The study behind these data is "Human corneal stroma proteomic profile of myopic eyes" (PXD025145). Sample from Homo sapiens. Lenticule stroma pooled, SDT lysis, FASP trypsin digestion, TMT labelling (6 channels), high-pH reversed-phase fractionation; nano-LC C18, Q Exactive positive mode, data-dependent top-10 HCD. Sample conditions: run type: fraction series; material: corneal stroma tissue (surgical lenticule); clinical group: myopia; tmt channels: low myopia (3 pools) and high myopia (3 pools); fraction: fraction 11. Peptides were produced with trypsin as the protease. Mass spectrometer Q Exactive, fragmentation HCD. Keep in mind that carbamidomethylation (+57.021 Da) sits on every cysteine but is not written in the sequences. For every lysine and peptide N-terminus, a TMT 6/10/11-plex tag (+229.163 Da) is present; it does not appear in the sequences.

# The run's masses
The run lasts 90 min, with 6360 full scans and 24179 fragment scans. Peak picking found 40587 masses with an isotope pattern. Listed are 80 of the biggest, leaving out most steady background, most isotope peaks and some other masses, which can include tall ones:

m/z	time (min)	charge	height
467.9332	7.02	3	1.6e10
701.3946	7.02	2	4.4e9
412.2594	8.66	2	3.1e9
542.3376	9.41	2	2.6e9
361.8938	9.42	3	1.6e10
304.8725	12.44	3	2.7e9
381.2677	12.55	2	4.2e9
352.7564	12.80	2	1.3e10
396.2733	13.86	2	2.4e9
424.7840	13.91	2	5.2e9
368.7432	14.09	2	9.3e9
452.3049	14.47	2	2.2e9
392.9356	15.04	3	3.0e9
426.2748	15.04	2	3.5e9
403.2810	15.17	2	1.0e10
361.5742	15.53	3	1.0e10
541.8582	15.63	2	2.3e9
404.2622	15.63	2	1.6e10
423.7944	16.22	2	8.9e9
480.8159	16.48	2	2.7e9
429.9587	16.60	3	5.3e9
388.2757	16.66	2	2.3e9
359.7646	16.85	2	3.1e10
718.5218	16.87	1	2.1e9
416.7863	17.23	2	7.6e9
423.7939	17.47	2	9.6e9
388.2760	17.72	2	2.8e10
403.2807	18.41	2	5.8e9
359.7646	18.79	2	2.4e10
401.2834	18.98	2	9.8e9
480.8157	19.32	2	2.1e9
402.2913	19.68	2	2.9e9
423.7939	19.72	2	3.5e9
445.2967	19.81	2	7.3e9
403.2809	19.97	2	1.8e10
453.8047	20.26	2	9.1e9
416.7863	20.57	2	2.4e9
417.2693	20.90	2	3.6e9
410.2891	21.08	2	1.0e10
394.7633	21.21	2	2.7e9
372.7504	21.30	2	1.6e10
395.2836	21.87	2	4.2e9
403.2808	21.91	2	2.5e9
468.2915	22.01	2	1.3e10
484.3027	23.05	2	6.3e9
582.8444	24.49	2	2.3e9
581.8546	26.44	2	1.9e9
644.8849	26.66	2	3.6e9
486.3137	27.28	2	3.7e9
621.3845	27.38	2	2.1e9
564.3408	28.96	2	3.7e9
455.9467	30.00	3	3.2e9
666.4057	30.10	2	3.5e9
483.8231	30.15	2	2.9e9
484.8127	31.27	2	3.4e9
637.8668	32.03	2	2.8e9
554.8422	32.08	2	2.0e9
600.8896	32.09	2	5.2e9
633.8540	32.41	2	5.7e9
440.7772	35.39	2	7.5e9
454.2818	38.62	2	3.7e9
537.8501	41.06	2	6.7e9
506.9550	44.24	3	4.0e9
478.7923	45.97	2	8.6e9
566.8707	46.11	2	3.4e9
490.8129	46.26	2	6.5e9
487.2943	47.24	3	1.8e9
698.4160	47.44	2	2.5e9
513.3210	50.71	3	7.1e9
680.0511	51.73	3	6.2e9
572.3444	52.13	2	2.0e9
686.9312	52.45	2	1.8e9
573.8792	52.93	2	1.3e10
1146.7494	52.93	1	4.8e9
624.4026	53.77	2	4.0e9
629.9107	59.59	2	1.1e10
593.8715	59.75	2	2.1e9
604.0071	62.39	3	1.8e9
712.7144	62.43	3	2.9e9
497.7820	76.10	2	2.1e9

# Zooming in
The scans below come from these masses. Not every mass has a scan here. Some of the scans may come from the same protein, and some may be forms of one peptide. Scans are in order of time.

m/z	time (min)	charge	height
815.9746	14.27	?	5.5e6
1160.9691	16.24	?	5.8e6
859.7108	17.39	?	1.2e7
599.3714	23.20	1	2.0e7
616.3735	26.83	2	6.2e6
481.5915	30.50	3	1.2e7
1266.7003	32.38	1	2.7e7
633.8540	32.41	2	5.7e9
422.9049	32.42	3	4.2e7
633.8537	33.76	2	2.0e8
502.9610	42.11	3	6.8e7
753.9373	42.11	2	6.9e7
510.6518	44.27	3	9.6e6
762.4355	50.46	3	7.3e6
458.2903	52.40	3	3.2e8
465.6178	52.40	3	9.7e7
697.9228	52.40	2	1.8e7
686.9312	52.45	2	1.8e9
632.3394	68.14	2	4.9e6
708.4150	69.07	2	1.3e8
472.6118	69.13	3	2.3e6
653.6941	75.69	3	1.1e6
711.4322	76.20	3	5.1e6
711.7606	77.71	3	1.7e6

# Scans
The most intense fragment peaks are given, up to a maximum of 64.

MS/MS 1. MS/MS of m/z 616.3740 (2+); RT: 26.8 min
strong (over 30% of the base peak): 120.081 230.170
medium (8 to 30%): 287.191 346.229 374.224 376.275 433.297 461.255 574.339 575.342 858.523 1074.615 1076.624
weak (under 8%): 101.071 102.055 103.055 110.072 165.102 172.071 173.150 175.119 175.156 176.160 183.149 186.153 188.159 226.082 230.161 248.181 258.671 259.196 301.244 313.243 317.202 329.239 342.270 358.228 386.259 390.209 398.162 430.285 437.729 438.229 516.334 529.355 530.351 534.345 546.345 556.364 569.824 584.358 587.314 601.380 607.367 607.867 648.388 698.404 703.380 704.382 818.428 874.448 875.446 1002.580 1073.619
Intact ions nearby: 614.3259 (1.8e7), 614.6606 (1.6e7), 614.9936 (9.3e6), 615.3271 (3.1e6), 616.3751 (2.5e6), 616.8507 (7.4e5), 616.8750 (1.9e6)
Rank 1: GSPLNTGK - 99%
From: Collagen alpha-3(VI) chain (COL6A3, P12111)
Assignments:
376.28 y1
433.30 y2
534.35 y3
648.39 y4
858.52 y6
287.19 b1
374.22 b2
584.36 b4
698.40 b5
516.33 y3-H2O
259.20 a1
346.23 a2
556.36 a4
607.37 prec-H2O^2
230.17 whole tag
607.87 prec-H2O^2 13C

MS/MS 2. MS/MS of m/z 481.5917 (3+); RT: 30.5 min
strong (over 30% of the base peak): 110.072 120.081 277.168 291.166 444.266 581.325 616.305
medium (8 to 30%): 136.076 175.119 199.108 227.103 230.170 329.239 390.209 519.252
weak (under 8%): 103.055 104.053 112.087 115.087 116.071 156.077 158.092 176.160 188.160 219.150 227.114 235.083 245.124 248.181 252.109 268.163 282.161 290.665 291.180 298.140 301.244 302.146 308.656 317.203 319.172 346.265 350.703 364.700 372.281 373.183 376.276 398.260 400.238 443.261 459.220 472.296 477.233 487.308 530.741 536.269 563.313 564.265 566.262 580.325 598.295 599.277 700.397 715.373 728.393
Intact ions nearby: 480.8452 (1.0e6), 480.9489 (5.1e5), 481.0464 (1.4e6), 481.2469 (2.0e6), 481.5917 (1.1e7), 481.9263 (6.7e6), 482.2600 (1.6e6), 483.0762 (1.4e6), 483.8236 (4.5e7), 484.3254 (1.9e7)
Rank 1: VN[Deamidated]HFVPEAGSR - 99%
From: Collagen alpha-3(VI) chain (COL6A3, P12111)
Assignments:
175.12 y1
319.17 y3
390.21 y4
519.25 y5
616.31 y6
308.66 y6^2
715.37 y7
329.24 b1
444.27 b2
581.33 b3
291.17 b3^2
728.39 b4
364.70 b4^2
158.09 y1-NH3
245.12 y2-NH3
302.15 y3-NH3
373.18 y4-NH3
598.30 y6-H2O
599.28 y6-NH3
563.31 b3-H2O
282.16 b3-H2O^2
301.24 a1
700.40 a4
199.11 int(PE-CO)
227.10 int(PE)
298.14 int(PEA)
110.07 Imm-H
112.09 Imm-R-NH3
120.08 Imm-F
230.17 whole tag

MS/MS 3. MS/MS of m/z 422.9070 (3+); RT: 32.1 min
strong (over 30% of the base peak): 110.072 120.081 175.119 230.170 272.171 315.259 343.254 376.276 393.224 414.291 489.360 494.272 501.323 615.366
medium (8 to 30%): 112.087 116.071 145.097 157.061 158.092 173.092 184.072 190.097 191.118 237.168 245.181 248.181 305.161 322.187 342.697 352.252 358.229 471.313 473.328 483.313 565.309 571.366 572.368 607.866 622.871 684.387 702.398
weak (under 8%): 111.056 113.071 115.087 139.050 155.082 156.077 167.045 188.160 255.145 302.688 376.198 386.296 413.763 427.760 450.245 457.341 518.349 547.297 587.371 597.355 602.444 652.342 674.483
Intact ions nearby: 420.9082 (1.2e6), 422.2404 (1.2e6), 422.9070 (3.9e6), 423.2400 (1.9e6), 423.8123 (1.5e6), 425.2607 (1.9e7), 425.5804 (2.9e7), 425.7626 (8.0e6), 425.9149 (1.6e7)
Rank 1: IASNSATAFR - 99%
From: Collagen alpha-3(VI) chain (COL6A3, P12111)
Assignments:
175.12 y1
322.19 y2
393.22 y3
494.27 y4
565.31 y5
652.34 y6
343.25 b1
414.29 b2
501.32 b3
615.37 b4
702.40 b5
158.09 y1-NH3
305.16 y2-NH3
376.20 y3-NH3
547.30 y5-H2O
483.31 b3-H2O
597.36 b4-H2O
684.39 b5-H2O
315.26 a1
386.30 a2
473.33 a3
587.37 a4
145.10 int(AT-CO)
155.08 int(AT-H2O)
173.09 int(AT)
112.09 Imm-R-NH3
120.08 Imm-F
230.17 whole tag

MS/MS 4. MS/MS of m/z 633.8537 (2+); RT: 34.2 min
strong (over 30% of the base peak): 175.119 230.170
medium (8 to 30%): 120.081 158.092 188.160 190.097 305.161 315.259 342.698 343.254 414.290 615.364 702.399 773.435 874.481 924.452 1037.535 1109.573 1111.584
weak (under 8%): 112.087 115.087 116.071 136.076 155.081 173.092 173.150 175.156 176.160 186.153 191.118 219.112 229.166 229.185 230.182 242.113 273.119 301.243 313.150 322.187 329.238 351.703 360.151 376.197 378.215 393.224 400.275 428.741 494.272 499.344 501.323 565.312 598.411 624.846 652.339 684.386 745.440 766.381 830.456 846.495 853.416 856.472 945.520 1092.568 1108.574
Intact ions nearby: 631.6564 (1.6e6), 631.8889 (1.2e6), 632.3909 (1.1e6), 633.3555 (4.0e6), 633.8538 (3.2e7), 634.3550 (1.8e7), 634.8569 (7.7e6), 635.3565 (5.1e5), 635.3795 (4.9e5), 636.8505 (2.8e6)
The same neutral mass as scan 3, at another charge, but 2 min later. Shared peaks include that scan's b4, b5, y1, y2, y3, y4, y5 and y6.
Rank 1: IASNSATAFR - 99%
From: Collagen alpha-3(VI) chain (COL6A3, P12111)
Assignments:
175.12 y1
322.19 y2
393.22 y3
494.27 y4
565.31 y5
652.34 y6
766.38 y7
853.42 y8
924.45 y9
343.25 b1
414.29 b2
501.32 b3
615.36 b4
702.40 b5
773.44 b6
874.48 b7
945.52 b8
158.09 y1-NH3
305.16 y2-NH3
376.20 y3-NH3
684.39 b5-H2O
856.47 b7-H2O
315.26 a1
745.44 a6
624.85 prec-H2O^2
155.08 int(AT-H2O)
173.09 int(AT)
191.12 int(AF-CO)
219.11 int(AF)
273.12 int(ASN)
360.15 int(ASNS)
112.09 Imm-R-NH3
120.08 Imm-F
230.17 whole tag

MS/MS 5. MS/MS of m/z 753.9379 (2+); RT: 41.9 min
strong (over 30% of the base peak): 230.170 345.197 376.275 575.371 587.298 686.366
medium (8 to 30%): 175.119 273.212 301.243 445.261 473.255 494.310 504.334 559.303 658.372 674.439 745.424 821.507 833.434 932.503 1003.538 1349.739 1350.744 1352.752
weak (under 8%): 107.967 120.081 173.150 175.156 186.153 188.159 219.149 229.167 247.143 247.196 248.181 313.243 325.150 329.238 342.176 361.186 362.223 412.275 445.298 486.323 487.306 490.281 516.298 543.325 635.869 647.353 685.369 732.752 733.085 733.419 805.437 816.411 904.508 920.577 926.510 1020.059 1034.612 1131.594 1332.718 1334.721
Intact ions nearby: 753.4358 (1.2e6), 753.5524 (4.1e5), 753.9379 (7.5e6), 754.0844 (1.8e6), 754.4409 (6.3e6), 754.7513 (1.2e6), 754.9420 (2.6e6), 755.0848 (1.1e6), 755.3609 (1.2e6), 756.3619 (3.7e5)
Rank 1: DQNVFVAQK - 99%
From: Collagen alpha-3(VI) chain (COL6A3, P12111)
Assignments:
376.28 y1
504.33 y2
575.37 y3
674.44 y4
821.51 y5
920.58 y6
1034.61 y7
345.20 b1
473.26 b2
587.30 b3
686.37 b4
833.43 b5
932.50 b6
1003.54 b7
1131.59 b8
486.32 y2-H2O
487.31 y2-NH3
816.41 b5-NH3
445.26 a2
559.30 a3
658.37 a4
805.44 a5
904.51 a6
745.42 prec-NH3^2
219.15 int(VF-CO)
247.14 int(VF)
342.18 int(QNV)
361.19 int(NVF)
120.08 Imm-F
230.17 whole tag

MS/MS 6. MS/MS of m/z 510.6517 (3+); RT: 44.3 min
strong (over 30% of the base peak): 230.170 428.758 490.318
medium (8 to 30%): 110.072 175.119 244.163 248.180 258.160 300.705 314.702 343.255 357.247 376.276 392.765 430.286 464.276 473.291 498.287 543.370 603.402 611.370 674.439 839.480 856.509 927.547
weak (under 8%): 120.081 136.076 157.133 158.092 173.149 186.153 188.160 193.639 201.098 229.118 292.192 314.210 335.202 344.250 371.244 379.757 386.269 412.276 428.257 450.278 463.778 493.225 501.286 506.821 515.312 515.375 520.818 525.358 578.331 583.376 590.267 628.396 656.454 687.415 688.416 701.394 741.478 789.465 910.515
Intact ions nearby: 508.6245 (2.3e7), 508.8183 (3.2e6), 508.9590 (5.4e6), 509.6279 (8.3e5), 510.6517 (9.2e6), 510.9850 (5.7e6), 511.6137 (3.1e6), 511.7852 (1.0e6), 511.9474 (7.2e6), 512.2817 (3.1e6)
Rank 1: RQ[Deamidated]IIDAINK - 99%
From: Collagen alpha-3(VI) chain (COL6A3, P12111)
Assignments:
376.28 y1
490.32 y2
603.40 y3
674.44 y4
789.47 y5
386.27 b1
193.64 b1^2
515.31 b2
258.16 b2^2
628.40 b3
314.70 b3^2
741.48 b4
371.24 b4^2
856.51 b5
428.76 b5^2
927.55 b6
464.28 b6^2
520.82 b7^2
473.29 y2-NH3
498.29 b2-NH3
611.37 b3-NH3
839.48 b5-NH3
910.52 b6-NH3
229.12 int(ID)
230.17 whole tag

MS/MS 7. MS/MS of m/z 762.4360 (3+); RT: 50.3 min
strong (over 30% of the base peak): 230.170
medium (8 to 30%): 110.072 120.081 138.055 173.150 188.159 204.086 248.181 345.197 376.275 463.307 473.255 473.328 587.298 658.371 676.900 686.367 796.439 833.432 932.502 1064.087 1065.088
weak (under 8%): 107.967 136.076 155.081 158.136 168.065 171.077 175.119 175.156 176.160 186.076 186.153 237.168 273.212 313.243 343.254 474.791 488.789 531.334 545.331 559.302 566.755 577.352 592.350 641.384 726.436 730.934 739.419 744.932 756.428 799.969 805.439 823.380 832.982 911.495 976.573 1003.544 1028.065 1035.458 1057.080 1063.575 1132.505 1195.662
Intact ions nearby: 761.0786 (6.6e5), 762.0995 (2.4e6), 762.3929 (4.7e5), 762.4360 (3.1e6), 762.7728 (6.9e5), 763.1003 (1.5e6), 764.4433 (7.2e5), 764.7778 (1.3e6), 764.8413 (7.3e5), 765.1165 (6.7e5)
Rank 1: DQNVFVAQKGFESK as its M+1 isotope - 99%
From: Collagen alpha-3(VI) chain (COL6A3, P12111)
Assignments:
376.28 y1
463.31 y2
592.35 y3
739.42 y4
796.44 y5
577.35 y6^2
641.38 y7^2
676.90 y8^2
726.44 y9^2
799.97 y10^2
345.20 b1
473.26 b2
587.30 b3
686.37 b4
833.43 b5
932.50 b6
1003.54 b7
744.93 b9^2
911.50 b12^2
559.30 a3
658.37 a4
805.44 a5
756.43 prec-NH3^3
120.08 Imm-F
230.17 whole tag

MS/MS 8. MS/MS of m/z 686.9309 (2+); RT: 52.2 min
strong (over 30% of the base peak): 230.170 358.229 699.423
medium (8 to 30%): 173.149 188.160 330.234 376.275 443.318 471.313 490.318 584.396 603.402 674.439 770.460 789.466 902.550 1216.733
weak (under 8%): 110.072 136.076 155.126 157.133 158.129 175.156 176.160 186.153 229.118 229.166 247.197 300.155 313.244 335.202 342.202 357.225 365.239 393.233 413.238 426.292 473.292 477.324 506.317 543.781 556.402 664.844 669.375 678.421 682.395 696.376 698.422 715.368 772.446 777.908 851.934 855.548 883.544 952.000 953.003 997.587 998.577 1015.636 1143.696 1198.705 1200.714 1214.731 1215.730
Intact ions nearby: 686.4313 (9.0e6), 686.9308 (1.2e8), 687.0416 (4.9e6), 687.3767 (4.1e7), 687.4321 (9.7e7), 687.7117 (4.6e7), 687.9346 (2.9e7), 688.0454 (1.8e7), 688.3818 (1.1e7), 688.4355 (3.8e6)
Compared with scan 6, the neutral mass is about 157.09 Da lighter. Shared peaks include scan 6's y1, y2, y3, y4 and y5. Shifted by that mass: scan 6's b2 to 358.23 (b1 here), b3 to 471.31 (b2 here), b4 to 584.40 (b3 here), b5 to 699.42 (b4 here), b6 to 770.46 (b5 here).
Rank 1: QIIDAINK - 99%
From: Collagen alpha-3(VI) chain (COL6A3, P12111)
Assignments:
376.28 y1
490.32 y2
603.40 y3
674.44 y4
789.47 y5
902.55 y6
1015.64 y7
358.23 b1
471.31 b2
584.40 b3
699.42 b4
770.46 b5
883.54 b6
997.59 b7
473.29 y2-NH3
772.45 y5-NH3
682.40 b4-NH3
330.23 a1
443.32 a2
556.40 a3
855.55 a6
678.42 prec-NH3^2
229.12 int(ID)
300.16 int(IDA)
342.20 int(IID)
413.24 int(IIDA)
230.17 whole tag

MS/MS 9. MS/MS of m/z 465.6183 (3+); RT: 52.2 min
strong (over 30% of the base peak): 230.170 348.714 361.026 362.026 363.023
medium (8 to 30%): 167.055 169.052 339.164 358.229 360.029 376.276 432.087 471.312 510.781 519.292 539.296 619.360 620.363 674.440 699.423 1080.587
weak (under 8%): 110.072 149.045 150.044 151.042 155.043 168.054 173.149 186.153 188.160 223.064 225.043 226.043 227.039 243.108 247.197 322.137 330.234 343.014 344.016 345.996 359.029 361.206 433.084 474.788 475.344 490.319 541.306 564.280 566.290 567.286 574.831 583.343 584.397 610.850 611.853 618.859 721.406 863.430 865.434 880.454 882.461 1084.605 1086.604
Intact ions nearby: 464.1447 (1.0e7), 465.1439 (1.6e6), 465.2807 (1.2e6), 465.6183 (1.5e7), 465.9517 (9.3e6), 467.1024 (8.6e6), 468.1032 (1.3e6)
Rank 1: QIIDAINK, carrying a sodium ion in place of a proton (+21.982 Da) at an undetermined site - 40%
From: Collagen alpha-3(VI) chain (COL6A3, P12111), if the peptide is right
Assignments:
376.28 y1
490.32 y2
674.44 y4
358.23 b1
471.31 b2
584.40 b3
721.41 b4
330.23 a1
230.17 whole tag

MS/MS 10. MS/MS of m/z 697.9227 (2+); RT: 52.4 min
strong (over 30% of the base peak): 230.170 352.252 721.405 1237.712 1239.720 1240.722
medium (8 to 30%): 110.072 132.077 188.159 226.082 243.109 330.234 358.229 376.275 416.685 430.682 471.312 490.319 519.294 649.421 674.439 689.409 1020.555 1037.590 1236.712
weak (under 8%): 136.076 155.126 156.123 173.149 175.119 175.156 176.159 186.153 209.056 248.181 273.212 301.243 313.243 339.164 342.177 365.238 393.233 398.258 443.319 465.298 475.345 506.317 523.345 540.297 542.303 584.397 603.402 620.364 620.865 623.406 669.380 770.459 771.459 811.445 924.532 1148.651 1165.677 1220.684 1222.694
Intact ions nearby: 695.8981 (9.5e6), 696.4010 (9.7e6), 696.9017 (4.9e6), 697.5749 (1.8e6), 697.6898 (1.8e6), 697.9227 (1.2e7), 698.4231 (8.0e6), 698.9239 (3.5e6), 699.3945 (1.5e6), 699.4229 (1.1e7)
Against scan 8, the neutral mass is about 21.98 Da heavier. Recurring here: that scan's b1, b2, b3, y1, y2, y3 and y4. Shifted by that mass: scan 8's b4 to 721.41, y5 to 811.45, y6 to 924.53.
Rank 1: QIIDAINK with a sodium ion in place of a proton (+21.982 Da); the site is not settled - 90%
From: Collagen alpha-3(VI) chain (COL6A3, P12111)
Assignments:
376.28 y1
490.32 y2
603.40 y3
674.44 y4
811.45 y5
924.53 y6
358.23 b1
471.31 b2
584.40 b3
721.41 b4
330.23 a1
443.32 a2
689.41 prec-NH3^2
230.17 whole tag

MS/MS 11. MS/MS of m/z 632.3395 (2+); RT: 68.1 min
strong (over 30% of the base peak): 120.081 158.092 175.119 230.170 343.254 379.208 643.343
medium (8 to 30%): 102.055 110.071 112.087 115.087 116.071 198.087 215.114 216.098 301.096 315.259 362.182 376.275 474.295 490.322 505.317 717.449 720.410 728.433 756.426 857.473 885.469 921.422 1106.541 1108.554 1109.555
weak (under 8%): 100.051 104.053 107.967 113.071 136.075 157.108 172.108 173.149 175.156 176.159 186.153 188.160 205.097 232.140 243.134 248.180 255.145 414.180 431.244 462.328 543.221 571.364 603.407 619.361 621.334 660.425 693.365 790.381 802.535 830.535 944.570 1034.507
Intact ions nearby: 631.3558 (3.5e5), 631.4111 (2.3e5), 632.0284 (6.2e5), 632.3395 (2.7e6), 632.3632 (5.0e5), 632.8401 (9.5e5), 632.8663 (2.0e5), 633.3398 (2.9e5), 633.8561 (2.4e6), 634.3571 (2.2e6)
Rank 1: LM[Oxidation]H[Oxidation]LEFGR - 90%
From: Collagen alpha-3(VI) chain (COL6A3, P12111)
Assignments:
175.12 y1
232.14 y2
379.21 y3
621.33 y5
921.42 y7
343.25 b1
643.34 b3
756.43 b4
885.47 b5
157.11 y1-H2O
158.09 y1-NH3
215.11 y2-NH3
362.18 y3-NH3
315.26 a1
728.43 a4
857.47 a5
205.10 int(FG)
243.13 int(LE)
301.10 int(M[Oxidation]H[Oxidation])
414.18 int(M[Oxidation]H[Oxidation]L)
543.22 int(M[Oxidation]H[Oxidation]LE)
102.06 Imm-E
104.05 Imm-M
110.07 Imm-H
112.09 Imm-R-NH3
120.08 Imm-F
230.17 whole tag

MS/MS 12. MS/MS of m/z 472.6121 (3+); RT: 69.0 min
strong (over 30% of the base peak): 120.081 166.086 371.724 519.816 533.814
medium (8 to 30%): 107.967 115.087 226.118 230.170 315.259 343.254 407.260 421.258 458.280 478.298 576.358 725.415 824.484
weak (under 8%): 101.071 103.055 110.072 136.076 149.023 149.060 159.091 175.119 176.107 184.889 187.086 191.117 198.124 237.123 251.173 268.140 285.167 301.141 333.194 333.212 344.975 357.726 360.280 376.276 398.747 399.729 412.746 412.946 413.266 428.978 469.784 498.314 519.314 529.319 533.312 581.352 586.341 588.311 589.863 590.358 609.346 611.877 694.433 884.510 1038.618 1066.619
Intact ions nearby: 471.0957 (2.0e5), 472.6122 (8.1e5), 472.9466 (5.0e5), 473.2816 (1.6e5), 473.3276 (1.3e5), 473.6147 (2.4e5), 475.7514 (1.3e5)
Rank 1: LDQRVPQIAF - 99%
From: Collagen alpha-3(VI) chain (COL6A3, P12111)
Assignments:
166.09 y1
237.12 y2
343.25 b1
458.28 b2
586.34 b3
371.72 b4^2
421.26 b5^2
469.78 b6^2
1066.62 b7
533.81 b7^2
590.36 b8^2
725.42 b4-NH3
824.48 b5-NH3
412.75 b5-NH3^2
581.35 b8-H2O^2
315.26 a1
1038.62 a7
198.12 int(PQ-CO)
226.12 int(PQ)
285.17 int(QR)
101.07 Imm-Q
120.08 Imm-F
230.17 whole tag

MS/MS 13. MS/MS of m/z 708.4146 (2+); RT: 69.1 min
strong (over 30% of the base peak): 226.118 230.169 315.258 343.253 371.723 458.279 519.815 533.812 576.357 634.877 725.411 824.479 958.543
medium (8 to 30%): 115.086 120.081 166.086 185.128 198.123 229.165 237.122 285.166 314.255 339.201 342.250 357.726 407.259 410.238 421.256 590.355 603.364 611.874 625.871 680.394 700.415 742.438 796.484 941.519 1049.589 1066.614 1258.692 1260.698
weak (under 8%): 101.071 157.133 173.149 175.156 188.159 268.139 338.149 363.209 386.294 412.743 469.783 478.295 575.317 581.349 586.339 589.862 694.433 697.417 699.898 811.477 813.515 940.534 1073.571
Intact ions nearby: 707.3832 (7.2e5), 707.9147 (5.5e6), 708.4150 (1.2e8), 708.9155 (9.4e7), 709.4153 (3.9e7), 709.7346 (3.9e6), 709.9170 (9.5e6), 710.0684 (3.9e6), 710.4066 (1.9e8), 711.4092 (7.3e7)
The same neutral mass as scan 12, at another charge and at about the same time. Shared peaks include that scan's b3, b5^2, b6^2, b7, b7^2, b8^2, y1 and y2.
Rank 1: LDQRVPQIAF - 99%
From: Collagen alpha-3(VI) chain (COL6A3, P12111)
Assignments:
166.09 y1
237.12 y2
575.32 y5
958.54 y8
1073.57 y9
343.25 b1
458.28 b2
586.34 b3
742.44 b4
421.26 b5^2
469.78 b6^2
1066.61 b7
533.81 b7^2
590.36 b8^2
625.87 b9^2
941.52 y8-NH3
725.41 b4-NH3
824.48 b5-NH3
412.74 b5-NH3^2
1049.59 b7-NH3
581.35 b8-H2O^2
315.26 a1
699.90 prec-NH3^2
157.13 int(IA-CO)
185.13 int(IA)
198.12 int(PQ-CO)
226.12 int(PQ)
285.17 int(QR)
339.20 int(PQI)
410.24 int(PQIA)
101.07 Imm-Q
120.08 Imm-F
230.17 whole tag

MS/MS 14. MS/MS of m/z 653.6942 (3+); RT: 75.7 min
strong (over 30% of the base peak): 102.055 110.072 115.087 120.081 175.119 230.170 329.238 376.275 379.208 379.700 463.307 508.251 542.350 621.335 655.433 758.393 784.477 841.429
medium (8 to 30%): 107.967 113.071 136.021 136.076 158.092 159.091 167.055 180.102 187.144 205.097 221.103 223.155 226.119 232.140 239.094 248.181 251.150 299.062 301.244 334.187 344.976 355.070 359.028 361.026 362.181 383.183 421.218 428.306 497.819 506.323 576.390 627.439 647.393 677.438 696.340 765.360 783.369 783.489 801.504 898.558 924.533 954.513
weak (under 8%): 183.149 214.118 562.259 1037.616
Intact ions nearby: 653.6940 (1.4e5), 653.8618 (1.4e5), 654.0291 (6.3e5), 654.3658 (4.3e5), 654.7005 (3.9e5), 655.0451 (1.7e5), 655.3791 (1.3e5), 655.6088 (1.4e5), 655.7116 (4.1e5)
Rank 1: VVNLERLM[Oxidation]HLEFGR as its M+1 isotope - 85%
From: Collagen alpha-3(VI) chain (COL6A3, P12111)
Assignments:
175.12 y1
232.14 y2
379.21 y3
508.25 y4
621.34 y5
758.39 y6
379.70 y6^2
329.24 b1
428.31 b2
542.35 b3
655.43 b4
784.48 b5
158.09 y1-NH3
362.18 y3-NH3
841.43 y7-CH4SO
954.51 y8-CH4SO
301.24 a1
627.44 a4
205.10 int(FG)
214.12 int(VN)
223.16 int(HL-CO)
251.15 int(HL)
102.06 Imm-E
110.07 Imm-H
120.08 Imm-F
230.17 whole tag

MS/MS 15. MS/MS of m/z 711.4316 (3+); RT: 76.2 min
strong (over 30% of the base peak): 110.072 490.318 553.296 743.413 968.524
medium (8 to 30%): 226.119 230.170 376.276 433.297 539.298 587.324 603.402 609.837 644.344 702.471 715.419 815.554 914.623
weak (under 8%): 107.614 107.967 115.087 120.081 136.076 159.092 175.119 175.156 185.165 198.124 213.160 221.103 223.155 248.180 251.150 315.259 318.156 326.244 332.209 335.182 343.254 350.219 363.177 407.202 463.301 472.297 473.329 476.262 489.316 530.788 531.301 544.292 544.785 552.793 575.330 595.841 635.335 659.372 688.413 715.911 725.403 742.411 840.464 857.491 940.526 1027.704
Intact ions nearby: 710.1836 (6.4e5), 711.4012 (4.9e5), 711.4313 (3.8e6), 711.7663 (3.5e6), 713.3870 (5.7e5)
Rank 1: IEDGVPQHLVLVLGGK - 99%
From: Collagen alpha-3(VI) chain (COL6A3, P12111)
Assignments:
376.28 y1
433.30 y2
490.32 y3
603.40 y4
702.47 y5
815.55 y6
914.62 y7
1027.70 y8
343.25 b1
472.30 b2
587.32 b3
644.34 b4
743.41 b5
840.46 b6
968.52 b7
553.30 b8^2
609.84 b9^2
659.37 b10^2
715.91 b11^2
725.40 b5-H2O
544.29 b8-H2O^2
544.79 b8-NH3^2
315.26 a1
715.42 a5
940.53 a7
185.17 int(LV-CO)
198.12 int(PQ-CO)
213.16 int(LV)
223.16 int(HL-CO)
226.12 int(PQ)
251.15 int(HL)
326.24 int(LVL)
350.22 int(HLV)
363.18 int(PQH)
463.30 int(HLVL)
476.26 int(PQHL)
575.33 int(PQHLV)
688.41 int(PQHLVL)
110.07 Imm-H
230.17 whole tag

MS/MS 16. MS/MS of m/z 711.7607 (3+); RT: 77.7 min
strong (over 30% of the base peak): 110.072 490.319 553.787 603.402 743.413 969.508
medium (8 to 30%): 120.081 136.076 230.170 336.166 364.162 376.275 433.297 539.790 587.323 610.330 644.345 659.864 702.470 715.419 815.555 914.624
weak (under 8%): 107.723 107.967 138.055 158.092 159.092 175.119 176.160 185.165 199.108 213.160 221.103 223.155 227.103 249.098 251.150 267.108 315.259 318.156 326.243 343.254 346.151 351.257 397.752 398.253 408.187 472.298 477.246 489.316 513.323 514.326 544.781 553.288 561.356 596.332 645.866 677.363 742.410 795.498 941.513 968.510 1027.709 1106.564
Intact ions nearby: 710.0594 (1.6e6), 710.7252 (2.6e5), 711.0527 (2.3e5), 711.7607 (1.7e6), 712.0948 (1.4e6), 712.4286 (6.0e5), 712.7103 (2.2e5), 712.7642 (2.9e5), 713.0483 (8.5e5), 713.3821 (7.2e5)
Against scan 15, the neutral mass is about 0.99 Da heavier. Recurring here: scan 15's y1, y2, y3, y4, y5, y6, y7 and y8. Shifted by that mass, divided by the ion's charge: scan 15's b7 to 969.51, b8^2 to 553.79, b9^2 to 610.33, b10^2 to 659.86.
Rank 1: IEDGVPQ[Deamidated]HLVLVLGGK - 95%
From: Collagen alpha-3(VI) chain (COL6A3, P12111)
Assignments:
376.28 y1
433.30 y2
490.32 y3
603.40 y4
702.47 y5
815.56 y6
914.62 y7
1027.71 y8
343.25 b1
472.30 b2
587.32 b3
644.35 b4
743.41 b5
969.51 b7
1106.56 b8
553.79 b8^2
610.33 b9^2
659.86 b10^2
544.78 b8-H2O^2
315.26 a1
715.42 a5
941.51 a7
185.17 int(LV-CO)
199.11 int(PQ[Deamidated]-CO)
213.16 int(LV)
223.16 int(HL-CO)
227.10 int(PQ[Deamidated])
251.15 int(HL)
267.11 int(Q[Deamidated]H)
326.24 int(LVL)
364.16 int(PQ[Deamidated]H)
477.25 int(PQ[Deamidated]HL)
110.07 Imm-H
230.17 whole tag

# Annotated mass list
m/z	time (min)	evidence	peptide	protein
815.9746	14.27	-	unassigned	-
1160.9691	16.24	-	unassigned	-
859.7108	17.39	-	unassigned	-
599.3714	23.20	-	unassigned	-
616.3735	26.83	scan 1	GSPLNTGK	COL6A3
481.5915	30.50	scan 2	VN[Deamidated]HFVPEAGSR	COL6A3
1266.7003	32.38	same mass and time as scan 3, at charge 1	IASNSATAFR	COL6A3
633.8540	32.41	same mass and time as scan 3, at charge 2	IASNSATAFR	COL6A3
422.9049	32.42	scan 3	IASNSATAFR	COL6A3
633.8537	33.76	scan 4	IASNSATAFR	COL6A3
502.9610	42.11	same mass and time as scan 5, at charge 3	DQNVFVAQK	COL6A3
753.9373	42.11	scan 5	DQNVFVAQK	COL6A3
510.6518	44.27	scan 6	RQ[Deamidated]IIDAINK	COL6A3
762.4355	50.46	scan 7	DQNVFVAQKGFESK as its M+1 isotope	COL6A3
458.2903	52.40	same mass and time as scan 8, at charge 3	QIIDAINK	COL6A3
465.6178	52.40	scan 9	QIIDAINK + a sodium ion in place of a proton (+21.982 Da) (site open) (only a guess)	COL6A3, if the peptide is right
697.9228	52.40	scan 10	QIIDAINK, carrying a sodium ion in place of a proton (+21.982 Da) at an undetermined site	COL6A3
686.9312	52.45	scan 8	QIIDAINK	COL6A3
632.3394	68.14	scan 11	LM[Oxidation]H[Oxidation]LEFGR	COL6A3
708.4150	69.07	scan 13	LDQRVPQIAF	COL6A3
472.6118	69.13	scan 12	LDQRVPQIAF	COL6A3
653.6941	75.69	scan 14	VVNLERLM[Oxidation]HLEFGR as its M+1 isotope	COL6A3
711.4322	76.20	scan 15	IEDGVPQHLVLVLGGK	COL6A3
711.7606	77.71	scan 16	IEDGVPQ[Deamidated]HLVLVLGGK	COL6A3

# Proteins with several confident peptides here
- Scans 1, 2, 3, 4, 5, 6, 7, 8, 10, 11, 12, 13, 14, 15 and 16: 11 peptides of Collagen alpha-3(VI) chain (COL6A3, P12111). These scans cover residues 1511-1518, 1536-1551, 1700-1708, 1728-1748, 1789-1798, 1848-1861 and 1985-1998 of its 3177 residues. Scan 9 may belong here too.